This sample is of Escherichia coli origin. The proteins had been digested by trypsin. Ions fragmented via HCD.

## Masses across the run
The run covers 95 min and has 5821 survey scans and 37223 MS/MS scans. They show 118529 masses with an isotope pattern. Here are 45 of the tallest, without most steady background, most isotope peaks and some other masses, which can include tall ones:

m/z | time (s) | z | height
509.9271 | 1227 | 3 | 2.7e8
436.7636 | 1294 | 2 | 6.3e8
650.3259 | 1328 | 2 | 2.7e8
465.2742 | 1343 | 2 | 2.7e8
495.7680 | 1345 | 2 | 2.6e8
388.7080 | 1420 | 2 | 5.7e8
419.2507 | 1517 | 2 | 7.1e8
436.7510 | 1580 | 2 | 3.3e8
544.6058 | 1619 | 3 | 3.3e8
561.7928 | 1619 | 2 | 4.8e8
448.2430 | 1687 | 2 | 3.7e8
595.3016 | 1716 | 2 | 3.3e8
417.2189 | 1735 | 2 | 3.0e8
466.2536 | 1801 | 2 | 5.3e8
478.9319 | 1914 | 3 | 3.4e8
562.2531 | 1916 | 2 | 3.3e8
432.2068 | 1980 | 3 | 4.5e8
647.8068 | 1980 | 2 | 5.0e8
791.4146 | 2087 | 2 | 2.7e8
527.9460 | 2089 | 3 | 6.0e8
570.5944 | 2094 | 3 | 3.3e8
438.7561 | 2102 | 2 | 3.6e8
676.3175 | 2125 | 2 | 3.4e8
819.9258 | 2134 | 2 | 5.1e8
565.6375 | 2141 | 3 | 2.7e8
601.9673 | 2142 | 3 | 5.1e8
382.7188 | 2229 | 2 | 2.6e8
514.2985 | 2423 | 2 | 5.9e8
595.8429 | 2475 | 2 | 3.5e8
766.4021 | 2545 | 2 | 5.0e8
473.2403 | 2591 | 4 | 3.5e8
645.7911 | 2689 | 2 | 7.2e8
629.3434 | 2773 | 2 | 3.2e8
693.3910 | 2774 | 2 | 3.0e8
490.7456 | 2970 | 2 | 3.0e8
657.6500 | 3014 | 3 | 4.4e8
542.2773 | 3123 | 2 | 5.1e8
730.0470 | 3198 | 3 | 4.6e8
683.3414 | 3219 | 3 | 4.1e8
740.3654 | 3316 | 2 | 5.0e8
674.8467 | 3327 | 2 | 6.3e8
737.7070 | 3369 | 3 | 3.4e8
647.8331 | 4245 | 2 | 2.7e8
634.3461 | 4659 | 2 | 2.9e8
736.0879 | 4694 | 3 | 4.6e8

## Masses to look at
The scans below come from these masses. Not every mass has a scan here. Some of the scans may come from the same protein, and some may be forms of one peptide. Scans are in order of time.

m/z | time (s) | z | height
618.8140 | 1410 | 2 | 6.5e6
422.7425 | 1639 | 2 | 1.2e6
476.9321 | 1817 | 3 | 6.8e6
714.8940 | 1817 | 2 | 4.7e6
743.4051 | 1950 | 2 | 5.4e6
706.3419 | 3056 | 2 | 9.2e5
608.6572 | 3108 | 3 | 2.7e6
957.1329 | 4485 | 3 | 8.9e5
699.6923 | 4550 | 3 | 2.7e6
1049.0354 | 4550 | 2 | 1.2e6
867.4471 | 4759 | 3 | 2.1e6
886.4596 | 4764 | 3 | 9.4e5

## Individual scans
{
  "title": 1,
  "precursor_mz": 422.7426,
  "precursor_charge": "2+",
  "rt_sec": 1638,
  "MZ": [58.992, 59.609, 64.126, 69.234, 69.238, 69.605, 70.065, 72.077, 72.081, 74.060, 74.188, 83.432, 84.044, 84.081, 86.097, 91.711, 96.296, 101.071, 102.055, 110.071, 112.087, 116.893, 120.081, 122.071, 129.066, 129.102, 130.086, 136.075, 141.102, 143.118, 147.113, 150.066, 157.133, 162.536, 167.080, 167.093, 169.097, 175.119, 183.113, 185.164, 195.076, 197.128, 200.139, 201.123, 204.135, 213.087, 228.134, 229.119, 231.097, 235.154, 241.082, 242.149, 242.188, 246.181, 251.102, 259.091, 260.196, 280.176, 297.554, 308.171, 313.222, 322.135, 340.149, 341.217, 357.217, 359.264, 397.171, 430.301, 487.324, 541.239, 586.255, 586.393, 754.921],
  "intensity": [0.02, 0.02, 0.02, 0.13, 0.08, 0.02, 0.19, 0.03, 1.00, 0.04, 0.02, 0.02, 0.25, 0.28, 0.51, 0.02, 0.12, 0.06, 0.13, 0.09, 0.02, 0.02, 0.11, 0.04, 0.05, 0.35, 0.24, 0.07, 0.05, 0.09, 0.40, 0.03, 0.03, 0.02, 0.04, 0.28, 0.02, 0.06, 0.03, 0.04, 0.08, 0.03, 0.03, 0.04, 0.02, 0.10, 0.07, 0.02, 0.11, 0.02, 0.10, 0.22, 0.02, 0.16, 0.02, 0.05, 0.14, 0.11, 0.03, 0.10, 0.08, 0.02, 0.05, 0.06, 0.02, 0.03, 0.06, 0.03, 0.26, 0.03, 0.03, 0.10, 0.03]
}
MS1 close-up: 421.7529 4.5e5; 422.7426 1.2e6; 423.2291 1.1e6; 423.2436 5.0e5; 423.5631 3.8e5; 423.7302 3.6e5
Fragment annotation:
- y1 +K, 147.113
- y2 +V, 246.181
- y3 +L, 359.264
- y4 +A, 430.301
- y5 +G, 487.324
- y6 +V, 586.393
- b2 +EE, 259.091
- y1-H2O, 129.102
- y1-NH3, 130.086
- b2-H2O, 241.082
- b3-H2O, 340.149
- b4-H2O, 397.171
- a1, 102.055
- a2, 231.097
- internal GA-CO, 101.071
- internal GA, 129.066
- internal EV-CO, 201.123
- internal VGA, 228.134
- internal EV, 229.119
- internal GAL, 242.149
- internal VGAL, 341.217
- Imm-V, 72.081
- Imm-E-H2O, 84.044
- Imm-K-NH3, 84.081
- Imm-L/I, 86.097
Possible peptides:
  EEVGALVK: very strong

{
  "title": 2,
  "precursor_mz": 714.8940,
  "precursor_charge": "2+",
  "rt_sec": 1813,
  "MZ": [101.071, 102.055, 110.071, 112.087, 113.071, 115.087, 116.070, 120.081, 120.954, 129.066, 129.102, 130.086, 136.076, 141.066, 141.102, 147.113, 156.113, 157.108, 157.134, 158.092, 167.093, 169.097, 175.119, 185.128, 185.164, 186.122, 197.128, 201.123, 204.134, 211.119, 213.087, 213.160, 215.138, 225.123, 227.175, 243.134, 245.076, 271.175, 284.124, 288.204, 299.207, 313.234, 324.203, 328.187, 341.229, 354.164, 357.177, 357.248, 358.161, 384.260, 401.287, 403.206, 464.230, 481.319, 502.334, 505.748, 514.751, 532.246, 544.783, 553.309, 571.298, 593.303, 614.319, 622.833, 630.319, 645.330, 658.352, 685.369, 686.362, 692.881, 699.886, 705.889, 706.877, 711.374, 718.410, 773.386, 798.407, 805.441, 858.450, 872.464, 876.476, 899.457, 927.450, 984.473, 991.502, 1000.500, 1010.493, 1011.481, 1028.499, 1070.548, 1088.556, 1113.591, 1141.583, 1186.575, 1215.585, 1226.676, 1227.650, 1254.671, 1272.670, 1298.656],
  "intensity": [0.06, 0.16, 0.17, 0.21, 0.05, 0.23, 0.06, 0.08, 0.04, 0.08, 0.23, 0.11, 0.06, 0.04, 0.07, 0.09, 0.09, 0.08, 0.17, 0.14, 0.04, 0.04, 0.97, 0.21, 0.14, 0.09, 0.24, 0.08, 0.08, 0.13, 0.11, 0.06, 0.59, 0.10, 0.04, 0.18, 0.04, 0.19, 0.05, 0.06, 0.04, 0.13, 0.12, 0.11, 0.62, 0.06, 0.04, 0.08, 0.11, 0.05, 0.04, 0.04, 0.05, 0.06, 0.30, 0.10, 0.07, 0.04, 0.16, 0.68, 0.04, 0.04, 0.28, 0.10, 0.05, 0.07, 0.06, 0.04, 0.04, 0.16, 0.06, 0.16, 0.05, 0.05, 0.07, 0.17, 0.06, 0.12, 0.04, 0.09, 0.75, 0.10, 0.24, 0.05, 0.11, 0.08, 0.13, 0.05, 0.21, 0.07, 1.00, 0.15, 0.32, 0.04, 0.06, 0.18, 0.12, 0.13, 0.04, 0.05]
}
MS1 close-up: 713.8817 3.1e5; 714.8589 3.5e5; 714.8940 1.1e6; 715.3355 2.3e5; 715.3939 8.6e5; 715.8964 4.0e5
Fragment annotation:
- y1 +R, 175.119
- y2 +I, 288.204
- y3 +L, 401.287
- y4 +T, 502.334
- y6 +SE, 718.410
- y7 +S, 805.441
- y8 +A, 876.476
- y9 +D, 991.502
- y10 +P, 1088.556
- y10²⁺, 544.783
- y11²⁺ +R, 622.833
- y12²⁺ +A, 658.352
- b2 +IA, 185.128
- b3 +R, 341.229
- b5 +PD, 553.309
- b7 +AS, 711.374
- b8 +S, 798.407
- b9 +E, 927.450
- b9²⁺, 464.230
- b10 +T, 1028.499
- b10²⁺, 514.751
- b11 +L, 1141.583
- b11²⁺, 571.298
- b12 +I, 1254.671
- y1-H2O, 157.108
- y1-NH3, 158.092
- y2-NH3, 271.175
- y3-NH3, 384.260
- y10-H2O, 1070.548
- y11-NH3²⁺, 614.319
- y12-NH3, 1298.656
- b3-NH3, 324.203
- b10-H2O, 1010.493
- b10-NH3, 1011.481
- b10-H2O²⁺, 505.748
- a2, 157.134
- a3, 313.234
- a9, 899.457
- a10, 1000.500
- a11, 1113.591
- a12, 1226.676
- precursor-H2O²⁺, 705.889
- internal TL-H2O, 197.128
- internal PD, 213.087
- internal TL, 215.138
- internal LI, 227.175
- internal PDA, 284.124
- Imm-E, 102.055
- Imm-R-NH3, 112.087
Possible peptides:
  IARPDASSETLIR: very strong

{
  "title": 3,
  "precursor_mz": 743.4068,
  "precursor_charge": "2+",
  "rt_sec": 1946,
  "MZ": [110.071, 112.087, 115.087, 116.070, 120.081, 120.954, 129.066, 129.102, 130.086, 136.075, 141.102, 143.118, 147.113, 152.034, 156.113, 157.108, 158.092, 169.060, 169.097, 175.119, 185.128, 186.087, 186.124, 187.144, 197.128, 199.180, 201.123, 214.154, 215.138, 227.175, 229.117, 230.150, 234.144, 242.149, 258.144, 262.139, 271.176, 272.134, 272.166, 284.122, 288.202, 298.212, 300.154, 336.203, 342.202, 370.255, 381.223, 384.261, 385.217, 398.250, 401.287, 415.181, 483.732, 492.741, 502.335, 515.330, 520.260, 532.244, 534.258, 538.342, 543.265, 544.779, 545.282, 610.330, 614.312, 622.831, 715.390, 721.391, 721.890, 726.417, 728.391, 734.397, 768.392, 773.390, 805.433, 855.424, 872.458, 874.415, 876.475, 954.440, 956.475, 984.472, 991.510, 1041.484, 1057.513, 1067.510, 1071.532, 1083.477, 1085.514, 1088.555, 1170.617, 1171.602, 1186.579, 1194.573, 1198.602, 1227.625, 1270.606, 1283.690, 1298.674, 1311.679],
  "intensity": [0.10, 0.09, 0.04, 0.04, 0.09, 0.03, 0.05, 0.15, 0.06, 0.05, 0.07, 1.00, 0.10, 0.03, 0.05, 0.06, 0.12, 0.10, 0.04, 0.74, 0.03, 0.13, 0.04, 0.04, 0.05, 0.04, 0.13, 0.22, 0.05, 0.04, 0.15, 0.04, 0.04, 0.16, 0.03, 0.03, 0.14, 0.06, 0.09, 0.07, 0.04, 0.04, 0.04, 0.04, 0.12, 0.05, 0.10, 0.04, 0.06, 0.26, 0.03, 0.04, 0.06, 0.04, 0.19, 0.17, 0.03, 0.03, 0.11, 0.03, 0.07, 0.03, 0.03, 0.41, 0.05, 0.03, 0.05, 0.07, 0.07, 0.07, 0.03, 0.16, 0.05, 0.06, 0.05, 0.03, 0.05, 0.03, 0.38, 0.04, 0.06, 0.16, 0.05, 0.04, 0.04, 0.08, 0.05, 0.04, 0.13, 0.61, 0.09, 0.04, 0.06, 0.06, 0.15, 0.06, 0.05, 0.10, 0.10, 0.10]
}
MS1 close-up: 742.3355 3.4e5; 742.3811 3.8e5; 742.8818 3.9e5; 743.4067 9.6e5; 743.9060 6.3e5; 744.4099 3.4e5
Against scan 2, the neutral mass is about 57.03 Da heavier. The peaks in common include that scan's y3, y4, y7, y8, y9, y10, y10²⁺ and y11²⁺. Shifted by that mass: scan 2's b2 to 242.149, b3 to 398.250, b5 to 610.330, b7 to 768.392, b8 to 855.424.
Fragment annotation:
- y1 +R, 175.119
- y2 +I, 288.202
- y3 +L, 401.287
- y4 +T, 502.335
- y7 +SSE, 805.433
- y8 +A, 876.475
- y9 +D, 991.510
- y10 +P, 1088.555
- y10²⁺, 544.779
- y11²⁺ +R, 622.831
- b2 +[Carbamidomethyl]-IA, 242.149
- b3 +R, 398.250
- b5 +PD, 610.330
- b7 +AS, 768.392
- b8 +S, 855.424
- b9 +E, 984.472
- b9²⁺, 492.741
- b10 +T, 1085.514
- b10²⁺, 543.265
- b11 +L, 1198.602
- b12 +I, 1311.679
- y1-H2O, 157.108
- y1-NH3, 158.092
- y2-NH3, 271.176
- y3-NH3, 384.261
- y10-NH3, 1071.532
- y11-NH3, 1227.625
- y11-NH3²⁺, 614.312
- y12-NH3, 1298.674
- b3-NH3, 381.223
- b9-H2O²⁺, 483.732
- b10-H2O, 1067.510
- b10-H2O²⁺, 534.258
- a1, 143.118
- a2, 214.154
- a3, 370.255
- a9, 956.475
- a12, 1283.690
- precursor-H2O²⁺, 734.397
- internal TL-CO, 187.144
- internal TL-H2O, 197.128
- internal LI-CO, 199.180
- internal TL, 215.138
- internal LI, 227.175
- internal PDA, 284.122
- Imm-R-NH3, 112.087
- y10²⁺ M+1, 545.282
Possible peptides:
  [Carbamidomethyl]-IARPDASSETLIR: moderate

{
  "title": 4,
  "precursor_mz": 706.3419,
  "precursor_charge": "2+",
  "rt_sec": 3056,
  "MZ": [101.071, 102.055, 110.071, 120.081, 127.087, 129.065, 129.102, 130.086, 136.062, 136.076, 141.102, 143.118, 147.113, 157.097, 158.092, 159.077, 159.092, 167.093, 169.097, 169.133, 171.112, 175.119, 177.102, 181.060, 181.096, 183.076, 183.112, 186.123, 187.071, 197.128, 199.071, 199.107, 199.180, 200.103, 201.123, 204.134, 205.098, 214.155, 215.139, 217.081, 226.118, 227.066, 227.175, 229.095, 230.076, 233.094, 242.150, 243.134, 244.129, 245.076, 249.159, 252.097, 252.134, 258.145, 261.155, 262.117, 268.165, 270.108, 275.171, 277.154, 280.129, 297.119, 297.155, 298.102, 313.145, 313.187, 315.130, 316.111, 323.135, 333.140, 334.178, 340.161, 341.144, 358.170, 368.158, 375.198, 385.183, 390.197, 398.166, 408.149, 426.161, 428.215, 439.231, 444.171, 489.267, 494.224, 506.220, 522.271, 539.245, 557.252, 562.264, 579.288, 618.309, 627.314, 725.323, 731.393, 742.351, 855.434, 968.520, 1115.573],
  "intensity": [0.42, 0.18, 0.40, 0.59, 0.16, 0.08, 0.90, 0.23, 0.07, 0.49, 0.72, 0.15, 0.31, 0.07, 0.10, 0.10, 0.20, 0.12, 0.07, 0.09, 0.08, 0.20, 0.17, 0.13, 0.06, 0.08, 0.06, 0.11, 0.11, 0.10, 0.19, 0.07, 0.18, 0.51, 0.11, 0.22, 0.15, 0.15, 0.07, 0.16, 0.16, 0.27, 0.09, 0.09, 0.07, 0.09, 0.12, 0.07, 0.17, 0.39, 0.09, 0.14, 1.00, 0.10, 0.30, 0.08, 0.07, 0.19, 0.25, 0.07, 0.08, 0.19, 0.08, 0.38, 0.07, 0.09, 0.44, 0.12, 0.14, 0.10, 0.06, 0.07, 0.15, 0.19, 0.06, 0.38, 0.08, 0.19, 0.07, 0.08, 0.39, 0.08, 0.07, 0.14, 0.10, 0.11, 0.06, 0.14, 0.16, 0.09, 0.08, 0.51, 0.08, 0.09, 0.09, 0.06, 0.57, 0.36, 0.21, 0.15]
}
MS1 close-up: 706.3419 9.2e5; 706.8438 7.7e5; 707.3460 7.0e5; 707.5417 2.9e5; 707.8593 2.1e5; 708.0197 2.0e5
Fragment annotation:
- y1 +K, 147.113
- y2 +N, 261.155
- y3 +N, 375.198
- y4 +F, 522.271
- y5 +G, 579.288
- y6 +Y, 742.351
- y7 +L, 855.434
- y7²⁺, 428.215
- y8 +L, 968.520
- b2 +ED, 245.076
- b3 +A, 316.111
- b4 +Q, 444.171
- b5 +L, 557.252
- y1-H2O, 129.102
- y1-NH3, 130.086
- y2-NH3, 244.129
- y3-NH3, 358.170
- y5-NH3, 562.264
- y6-NH3, 725.323
- b2-H2O, 227.066
- b3-H2O, 298.102
- b4-H2O, 426.161
- b5-H2O, 539.245
- a1, 102.055
- a2, 217.081
- internal AQL, 313.187
- internal DAQ, 315.130
- internal LYG, 334.178
- internal YGF, 368.158
- Imm-Q, 101.071
- Imm-F, 120.081
- Imm-Y, 136.076
Possible peptides:
  EDAQLLYGFNNK: strong

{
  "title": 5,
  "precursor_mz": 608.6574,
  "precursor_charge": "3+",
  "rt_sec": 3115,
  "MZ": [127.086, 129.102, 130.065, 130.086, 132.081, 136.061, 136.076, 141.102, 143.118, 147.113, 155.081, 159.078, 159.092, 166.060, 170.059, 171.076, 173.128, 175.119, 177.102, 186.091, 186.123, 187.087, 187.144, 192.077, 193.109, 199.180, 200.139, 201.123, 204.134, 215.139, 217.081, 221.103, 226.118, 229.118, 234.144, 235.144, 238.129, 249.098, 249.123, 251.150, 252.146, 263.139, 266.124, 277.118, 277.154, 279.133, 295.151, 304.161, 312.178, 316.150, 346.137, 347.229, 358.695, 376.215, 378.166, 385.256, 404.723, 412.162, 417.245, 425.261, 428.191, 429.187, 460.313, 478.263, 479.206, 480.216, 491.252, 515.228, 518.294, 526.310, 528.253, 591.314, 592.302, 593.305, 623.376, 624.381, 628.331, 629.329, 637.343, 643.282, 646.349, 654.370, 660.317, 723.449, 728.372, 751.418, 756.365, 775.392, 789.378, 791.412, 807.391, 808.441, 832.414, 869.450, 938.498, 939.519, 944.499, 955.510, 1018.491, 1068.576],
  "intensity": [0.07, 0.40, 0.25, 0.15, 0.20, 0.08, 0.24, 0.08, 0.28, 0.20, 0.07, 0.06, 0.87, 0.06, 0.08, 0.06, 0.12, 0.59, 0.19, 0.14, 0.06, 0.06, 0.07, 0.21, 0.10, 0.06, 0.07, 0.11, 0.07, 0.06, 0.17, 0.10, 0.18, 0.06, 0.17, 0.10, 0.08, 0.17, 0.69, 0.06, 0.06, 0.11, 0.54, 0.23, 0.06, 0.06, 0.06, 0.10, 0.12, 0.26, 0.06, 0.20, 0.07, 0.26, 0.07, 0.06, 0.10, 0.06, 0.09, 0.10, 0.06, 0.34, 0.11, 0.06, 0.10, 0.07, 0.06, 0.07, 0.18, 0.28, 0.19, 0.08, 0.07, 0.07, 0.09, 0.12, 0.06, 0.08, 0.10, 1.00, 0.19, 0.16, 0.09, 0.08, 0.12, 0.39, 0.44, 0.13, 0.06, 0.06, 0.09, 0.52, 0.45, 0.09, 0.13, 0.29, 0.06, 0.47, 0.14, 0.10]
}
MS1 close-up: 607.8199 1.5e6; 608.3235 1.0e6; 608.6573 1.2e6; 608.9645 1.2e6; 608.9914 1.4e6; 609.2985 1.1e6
Fragment annotation:
- y1 +R, 175.119
- y2 +H, 312.178
- y3 +L, 425.261
- y4 +T, 526.310
- y5 +Q, 654.370
- y6 +P, 751.418
- y6²⁺, 376.215
- y7 +G, 808.441
- y7²⁺, 404.723
- y8 +F, 955.510
- y8²⁺, 478.263
- b2 +[Carbamidomethyl]-AH, 266.124
- b3 +Y, 429.187
- b4 +V, 528.253
- b5 +D, 643.282
- b6 +I, 756.365
- b7 +I, 869.450
- y2-NH3, 295.151
- y5-NH3, 637.343
- y7-NH3, 791.412
- a2, 238.129
- a6, 728.372
- internal YVD, 378.166
- internal YVDI, 491.252
- internal HYVD, 515.228
- Imm-Y, 136.076
Possible peptides:
  [Carbamidomethyl]-AHYVDIIFGPQTLHR: weak
  AH[Carbamidomethyl]YVDIIFGPQTLHR: very weak

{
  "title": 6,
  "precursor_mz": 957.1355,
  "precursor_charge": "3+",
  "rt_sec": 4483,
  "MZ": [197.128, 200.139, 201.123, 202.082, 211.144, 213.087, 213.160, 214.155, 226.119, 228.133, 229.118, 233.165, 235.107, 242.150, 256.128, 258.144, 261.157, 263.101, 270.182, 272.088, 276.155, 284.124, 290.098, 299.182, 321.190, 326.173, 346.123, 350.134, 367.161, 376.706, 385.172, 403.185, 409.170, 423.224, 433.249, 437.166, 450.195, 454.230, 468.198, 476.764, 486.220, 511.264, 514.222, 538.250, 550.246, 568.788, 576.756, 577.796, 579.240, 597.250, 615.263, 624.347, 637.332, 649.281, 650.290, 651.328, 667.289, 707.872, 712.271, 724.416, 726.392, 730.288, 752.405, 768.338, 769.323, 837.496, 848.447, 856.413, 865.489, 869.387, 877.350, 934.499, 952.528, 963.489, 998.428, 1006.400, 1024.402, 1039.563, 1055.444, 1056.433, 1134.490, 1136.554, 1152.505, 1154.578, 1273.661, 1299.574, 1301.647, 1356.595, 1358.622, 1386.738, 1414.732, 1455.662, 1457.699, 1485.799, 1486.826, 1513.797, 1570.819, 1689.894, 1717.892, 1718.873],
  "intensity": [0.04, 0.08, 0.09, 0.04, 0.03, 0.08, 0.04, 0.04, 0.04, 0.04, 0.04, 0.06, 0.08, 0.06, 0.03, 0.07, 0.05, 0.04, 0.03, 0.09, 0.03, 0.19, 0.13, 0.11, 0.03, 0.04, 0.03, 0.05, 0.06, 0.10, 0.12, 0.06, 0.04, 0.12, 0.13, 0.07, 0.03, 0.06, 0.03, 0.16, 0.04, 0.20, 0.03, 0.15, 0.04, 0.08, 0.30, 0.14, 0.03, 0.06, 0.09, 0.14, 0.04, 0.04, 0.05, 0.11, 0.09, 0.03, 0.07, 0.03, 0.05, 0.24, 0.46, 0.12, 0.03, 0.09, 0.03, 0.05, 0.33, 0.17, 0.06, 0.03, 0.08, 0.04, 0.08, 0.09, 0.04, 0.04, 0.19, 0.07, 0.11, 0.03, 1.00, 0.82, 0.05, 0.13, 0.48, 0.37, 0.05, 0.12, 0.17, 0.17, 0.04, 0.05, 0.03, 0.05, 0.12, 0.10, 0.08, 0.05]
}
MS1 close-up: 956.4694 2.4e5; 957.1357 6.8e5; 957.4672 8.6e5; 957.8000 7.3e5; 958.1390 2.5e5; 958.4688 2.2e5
Fragment annotation:
- y2 +EK, 276.155
- y3 +F, 423.224
- y4 +D, 538.250
- y5 +E, 667.289
- y6 +T, 768.338
- y7 +T, 869.387
- y8 +E, 998.428
- y9 +G, 1055.444
- y10 +P, 1152.505
- y10²⁺, 576.756
- y11 +F, 1299.574
- y11²⁺, 650.290
- y12 +G, 1356.595
- y13 +V, 1455.662
- b3 +AAR, 299.182
- b5 +PD, 511.264
- b6 +I, 624.347
- b7 +Q, 752.405
- b7²⁺, 376.706
- b8 +I, 865.489
- b8²⁺, 433.249
- b9 +S, 952.528
- b9²⁺, 476.764
- b11 +SD, 1154.578
- b11²⁺, 577.796
- b12 +F, 1301.647
- b12²⁺, 651.328
- b13 +I, 1414.732
- b13²⁺, 707.872
- b14 +V, 1513.797
- b15 +G, 1570.819
- b16 +F, 1717.892
- y2-H2O, 258.144
- y5-H2O, 649.281
- y10-H2O, 1134.490
- b11-H2O²⁺, 568.788
- a8, 837.496
- a12, 1273.661
- a13, 1386.738
- a14, 1485.799
- a16, 1689.894
- internal IS, 201.123
- internal PD, 213.087
- internal IV, 213.160
- internal IQ-CO, 214.155
- internal DI, 229.118
- internal FI-CO, 233.165
- internal DF-CO, 235.107
- internal IQ, 242.150
- internal FI, 261.157
- internal DF, 263.101
- internal IVG, 270.182
- internal SSD-H2O, 272.088
- internal PGE, 284.124
- internal SSD, 290.098
- internal PDI, 326.173
- internal TED, 346.123
- internal SDF, 350.134
- internal PGET, 385.172
- internal ISSD, 403.185
- internal SSDF, 437.166
- internal PDIQ, 454.230
- internal PGETT, 486.220
- internal PGETTE, 615.263
Possible peptides:
  AARPDIQISSDFIVGFPGETTEDFEK: very strong

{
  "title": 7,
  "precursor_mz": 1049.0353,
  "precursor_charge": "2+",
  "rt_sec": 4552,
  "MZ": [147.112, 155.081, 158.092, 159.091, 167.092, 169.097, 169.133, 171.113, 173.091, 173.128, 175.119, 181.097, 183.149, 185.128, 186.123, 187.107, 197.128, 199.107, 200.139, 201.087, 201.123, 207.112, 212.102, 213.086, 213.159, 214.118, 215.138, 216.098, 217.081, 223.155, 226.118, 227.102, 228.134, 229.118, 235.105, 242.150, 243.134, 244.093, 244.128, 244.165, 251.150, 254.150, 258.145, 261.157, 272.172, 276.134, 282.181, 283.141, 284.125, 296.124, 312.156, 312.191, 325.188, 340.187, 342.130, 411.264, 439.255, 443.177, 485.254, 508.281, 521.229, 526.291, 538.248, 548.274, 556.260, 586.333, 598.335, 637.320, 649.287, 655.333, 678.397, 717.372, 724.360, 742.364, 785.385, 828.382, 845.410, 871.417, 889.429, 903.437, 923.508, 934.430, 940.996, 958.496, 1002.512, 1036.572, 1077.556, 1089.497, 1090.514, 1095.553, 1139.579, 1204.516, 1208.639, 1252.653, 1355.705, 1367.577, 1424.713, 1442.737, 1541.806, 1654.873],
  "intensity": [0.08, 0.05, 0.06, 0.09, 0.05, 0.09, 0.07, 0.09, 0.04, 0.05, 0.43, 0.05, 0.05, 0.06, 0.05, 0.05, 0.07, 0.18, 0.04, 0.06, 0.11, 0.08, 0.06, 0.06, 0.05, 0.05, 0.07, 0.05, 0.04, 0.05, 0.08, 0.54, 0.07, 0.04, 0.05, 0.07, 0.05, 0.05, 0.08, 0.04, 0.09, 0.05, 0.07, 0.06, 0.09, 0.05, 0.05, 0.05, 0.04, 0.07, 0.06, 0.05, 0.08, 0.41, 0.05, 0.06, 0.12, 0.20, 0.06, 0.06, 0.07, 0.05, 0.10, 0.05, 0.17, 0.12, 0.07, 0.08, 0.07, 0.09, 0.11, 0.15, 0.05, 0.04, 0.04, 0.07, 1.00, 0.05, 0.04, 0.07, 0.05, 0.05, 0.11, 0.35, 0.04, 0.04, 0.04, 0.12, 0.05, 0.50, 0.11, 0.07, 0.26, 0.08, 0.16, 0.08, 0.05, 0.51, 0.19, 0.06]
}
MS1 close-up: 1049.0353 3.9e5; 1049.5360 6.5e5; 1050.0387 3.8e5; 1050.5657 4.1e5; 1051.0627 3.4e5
Fragment annotation:
- y1 +R, 175.119
- y5, 521.229
- y6 +Q, 649.287
- y8 +PV, 845.410
- y9 +L, 958.496
- y10 +H, 1095.553
- y11 +L, 1208.639
- y12 +F, 1355.705
- y13 +S, 1442.737
- y14 +V, 1541.806
- y17²⁺ +PEL, 940.996
- b2 +DT, 217.081
- b4 +PE, 443.177
- b5 +L, 556.260
- b6 +V, 655.333
- b7 +S, 742.364
- b8 +F, 889.429
- b9 +L, 1002.512
- b10 +H, 1139.579
- b11 +L, 1252.653
- y1-NH3, 158.092
- y8-NH3, 828.382
- b3-H2O, 296.124
- b5-H2O, 538.248
- b6-H2O, 637.320
- b8-H2O, 871.417
- internal VS-H2O, 169.097
- internal PV-CO, 169.133
- internal TP-CO, 171.113
- internal TP-H2O, 181.097
- internal VS, 187.107
- internal PV, 197.128
- internal TP, 199.107
- internal VQ-CO, 200.139
- internal SF-CO, 207.112
- internal LV, 213.159
- internal EL-CO, 215.138
- internal QS, 216.098
- internal LH-CO, 223.155
- internal PE, 227.102
- internal VQ, 228.134
- internal SF, 235.105
- internal EL, 243.134
- internal LH, 251.150
- internal FL, 261.157
- internal PVQ, 325.188
- internal PEL, 340.187
- internal PELV, 439.255
Possible peptides:
  DTPELVSFLHLPVQSGSDR: very strong

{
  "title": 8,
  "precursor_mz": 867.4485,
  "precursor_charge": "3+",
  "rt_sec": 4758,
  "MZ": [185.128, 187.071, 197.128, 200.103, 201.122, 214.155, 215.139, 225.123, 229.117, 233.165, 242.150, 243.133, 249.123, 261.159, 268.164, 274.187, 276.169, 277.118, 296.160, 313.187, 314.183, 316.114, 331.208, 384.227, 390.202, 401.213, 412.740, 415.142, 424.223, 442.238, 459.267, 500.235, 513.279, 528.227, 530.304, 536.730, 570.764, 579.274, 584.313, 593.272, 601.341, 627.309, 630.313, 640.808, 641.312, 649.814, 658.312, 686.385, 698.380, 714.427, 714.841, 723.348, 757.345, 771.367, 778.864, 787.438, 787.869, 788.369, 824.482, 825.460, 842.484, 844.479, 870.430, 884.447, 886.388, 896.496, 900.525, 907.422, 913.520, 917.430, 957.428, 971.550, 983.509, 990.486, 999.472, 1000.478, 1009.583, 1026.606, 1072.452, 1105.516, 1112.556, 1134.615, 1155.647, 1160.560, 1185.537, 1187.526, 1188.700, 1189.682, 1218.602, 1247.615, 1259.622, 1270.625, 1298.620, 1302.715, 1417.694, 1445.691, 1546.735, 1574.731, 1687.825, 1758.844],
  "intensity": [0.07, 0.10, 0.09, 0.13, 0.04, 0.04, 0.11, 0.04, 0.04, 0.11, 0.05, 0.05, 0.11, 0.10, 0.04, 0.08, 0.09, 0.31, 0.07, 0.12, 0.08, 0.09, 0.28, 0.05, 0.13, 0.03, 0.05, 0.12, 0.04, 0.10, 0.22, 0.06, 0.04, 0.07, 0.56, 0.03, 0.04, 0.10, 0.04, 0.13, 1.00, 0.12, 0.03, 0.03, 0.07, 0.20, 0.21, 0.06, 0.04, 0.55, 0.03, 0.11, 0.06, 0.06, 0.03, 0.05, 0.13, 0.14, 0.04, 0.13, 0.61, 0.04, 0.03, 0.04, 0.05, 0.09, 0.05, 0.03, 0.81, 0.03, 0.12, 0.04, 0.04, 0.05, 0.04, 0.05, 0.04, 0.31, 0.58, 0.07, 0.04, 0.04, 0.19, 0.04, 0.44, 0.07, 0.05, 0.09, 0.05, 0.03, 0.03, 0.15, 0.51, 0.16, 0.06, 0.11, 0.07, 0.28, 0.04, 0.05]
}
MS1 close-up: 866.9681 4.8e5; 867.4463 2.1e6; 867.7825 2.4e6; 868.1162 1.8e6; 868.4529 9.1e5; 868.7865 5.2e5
Fragment annotation:
- y2 +VR, 274.187
- y3 +G, 331.208
- y4 +Q, 459.267
- y5 +A, 530.304
- y6 +A, 601.341
- y7 +L, 714.427
- y8 +Q, 842.484
- y9 +A, 913.520
- y10 +I, 1026.606
- y11 +E, 1155.647
- y12 +F, 1302.715
- b2 +GE, 187.071
- b3 +E, 316.114
- b6 +VSR, 658.312
- b9 +PSD, 957.428
- b10 +D, 1072.452
- b10²⁺, 536.730
- b11 +I, 1185.537
- b11²⁺, 593.272
- b12 +L, 1298.620
- b12²⁺, 649.814
- b13 +F, 1445.691
- b13²⁺, 723.348
- b14 +E, 1574.731
- b14²⁺, 787.869
- b15 +I, 1687.825
- b16 +A, 1758.844
- y3-NH3, 314.183
- y4-NH3, 442.238
- y5-NH3, 513.279
- y6-NH3, 584.313
- y8-NH3, 825.460
- y9-NH3, 896.496
- y10-NH3, 1009.583
- b12-H2O²⁺, 640.808
- b13-NH3²⁺, 714.841
- b14-H2O²⁺, 778.864
- a12, 1270.625
- a13, 1417.694
- a14, 1546.735
- internal IA, 185.128
- internal AQ, 200.103
- internal EV-CO, 201.122
- internal QL-CO, 214.155
- internal EI-CO, 215.139
- internal EI-H2O, 225.123
- internal EV, 229.117
- internal LF-CO, 233.165
- internal QL, 242.150
- internal EI, 243.133
- internal FE-CO, 249.123
- internal LF, 261.159
- internal FE, 277.118
- internal IAQ, 313.187
- internal AQLA, 384.227
- internal LFE, 390.202
- internal PSDDI, 528.227
- internal PSDDIL, 641.312
- b14²⁺ M+1, 788.369
Possible peptides:
  GEEVSRPSDDILFEIAQLAAQGVR: very strong

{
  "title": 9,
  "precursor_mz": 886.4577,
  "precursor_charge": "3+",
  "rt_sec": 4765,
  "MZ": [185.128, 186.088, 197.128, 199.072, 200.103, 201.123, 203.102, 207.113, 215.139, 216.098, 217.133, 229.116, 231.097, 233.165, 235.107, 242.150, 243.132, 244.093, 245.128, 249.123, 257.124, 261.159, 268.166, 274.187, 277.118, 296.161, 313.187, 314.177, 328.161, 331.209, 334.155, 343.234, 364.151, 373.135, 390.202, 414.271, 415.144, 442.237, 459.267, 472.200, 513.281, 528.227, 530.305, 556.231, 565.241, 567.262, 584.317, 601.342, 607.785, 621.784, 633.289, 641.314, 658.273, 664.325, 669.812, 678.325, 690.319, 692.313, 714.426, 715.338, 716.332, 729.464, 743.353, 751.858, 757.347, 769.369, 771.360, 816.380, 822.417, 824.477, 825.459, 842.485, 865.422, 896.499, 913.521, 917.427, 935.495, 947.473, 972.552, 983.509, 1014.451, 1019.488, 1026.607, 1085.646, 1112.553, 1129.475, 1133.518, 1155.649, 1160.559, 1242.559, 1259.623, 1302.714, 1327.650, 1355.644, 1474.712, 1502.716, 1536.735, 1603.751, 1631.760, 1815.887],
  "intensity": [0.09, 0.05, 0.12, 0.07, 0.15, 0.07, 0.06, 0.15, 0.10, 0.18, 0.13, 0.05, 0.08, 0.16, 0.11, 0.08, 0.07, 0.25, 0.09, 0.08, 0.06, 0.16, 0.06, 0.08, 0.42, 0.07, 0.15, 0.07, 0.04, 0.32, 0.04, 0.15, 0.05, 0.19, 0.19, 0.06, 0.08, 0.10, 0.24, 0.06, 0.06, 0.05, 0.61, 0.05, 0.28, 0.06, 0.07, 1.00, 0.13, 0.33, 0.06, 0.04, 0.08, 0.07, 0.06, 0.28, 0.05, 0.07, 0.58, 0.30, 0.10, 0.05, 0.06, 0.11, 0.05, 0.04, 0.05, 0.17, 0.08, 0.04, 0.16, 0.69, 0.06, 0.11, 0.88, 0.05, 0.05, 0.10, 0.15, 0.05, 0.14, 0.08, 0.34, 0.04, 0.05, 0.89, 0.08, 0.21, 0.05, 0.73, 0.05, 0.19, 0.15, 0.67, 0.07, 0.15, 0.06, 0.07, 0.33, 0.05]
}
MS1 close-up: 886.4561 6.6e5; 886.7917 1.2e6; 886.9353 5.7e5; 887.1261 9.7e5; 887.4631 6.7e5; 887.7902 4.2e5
Fragment annotation:
- y2 +VR, 274.187
- y3 +G, 331.209
- y4 +Q, 459.267
- y5 +A, 530.305
- y6 +A, 601.342
- y7 +L, 714.426
- y8 +Q, 842.485
- y9 +A, 913.521
- y10 +I, 1026.607
- y11 +E, 1155.649
- y12 +F, 1302.714
- b2 +[Carbamidomethyl]-GE, 244.093
- b3 +E, 373.135
- b4 +V, 472.200
- b6 +SR, 715.338
- b9 +PSD, 1014.451
- b10 +D, 1129.475
- b10²⁺, 565.241
- b11 +I, 1242.559
- b11²⁺, 621.784
- b12 +L, 1355.644
- b12²⁺, 678.325
- b13 +F, 1502.716
- b13²⁺, 751.858
- b14 +E, 1631.760
- b14²⁺, 816.380
- b16 +IA, 1815.887
- y4-NH3, 442.237
- y5-NH3, 513.281
- y6-NH3, 584.317
- y8-NH3, 825.459
- y9-NH3, 896.499
- b10-H2O²⁺, 556.231
- b12-NH3²⁺, 669.812
- b13-NH3²⁺, 743.353
- a2, 216.098
- a12, 1327.650
- a13, 1474.712
- a14, 1603.751
- internal IA, 185.128
- internal QG, 186.088
- internal AQ, 200.103
- internal EI-CO, 215.139
- internal LF-CO, 233.165
- internal QL, 242.150
- internal EI, 243.132
- internal FE-CO, 249.123
- internal AQG, 257.124
- internal LF, 261.159
- internal FE, 277.118
- internal IAQ, 313.187
- internal AAQG, 328.161
- internal LFE, 390.202
- internal PSDD, 415.144
- internal PSDDI, 528.227
- internal PSDDIL, 641.314
Possible peptides:
  [Carbamidomethyl]-GEEVSRPSDDILFEIAQLAAQGVR: weak
  GE[Carbamidomethyl]EVSRPSDDILFEIAQLAAQGVR: very weak

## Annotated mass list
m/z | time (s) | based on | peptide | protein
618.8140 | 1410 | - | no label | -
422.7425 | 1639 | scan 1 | EEVGALVK | ruvA
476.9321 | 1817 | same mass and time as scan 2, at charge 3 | IARPDASSETLIR | ruvA
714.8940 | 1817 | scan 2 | IARPDASSETLIR | ruvA
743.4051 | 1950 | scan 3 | [Carbamidomethyl]-IARPDASSETLIR (uncertain) | ruvA, if the peptide is right
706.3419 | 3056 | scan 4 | EDAQLLYGFNNK | ruvA
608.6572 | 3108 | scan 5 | [Carbamidomethyl]-AHYVDIIFGPQTLHR (uncertain) | miaB, if the peptide is right
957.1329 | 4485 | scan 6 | AARPDIQISSDFIVGFPGETTEDFEK | miaB
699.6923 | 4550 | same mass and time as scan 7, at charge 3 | DTPELVSFLHLPVQSGSDR | miaB
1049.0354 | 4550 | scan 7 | DTPELVSFLHLPVQSGSDR | miaB
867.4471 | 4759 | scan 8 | GEEVSRPSDDILFEIAQLAAQGVR | miaB
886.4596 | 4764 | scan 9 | [Carbamidomethyl]-GEEVSRPSDDILFEIAQLAAQGVR (only a guess) | miaB, if the peptide is right

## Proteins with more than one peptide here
- Scans 1, 2 and 4: 3 peptides of Holliday junction branch migration complex subunit RuvA (ruvA, P0A811). These scans cover residues 55-66, 105-112 and 184-196 of its 203 residues. Scan 3 may belong here too.
- Scans 6, 7 and 8: 3 peptides of tRNA-2-methylthio-N(6)-dimethylallyladenosine synthase (miaB, P0AEI3). These scans cover residues 171-194, 254-272 and 295-320 of its 474 residues. Scans 5 and 9 may belong here too.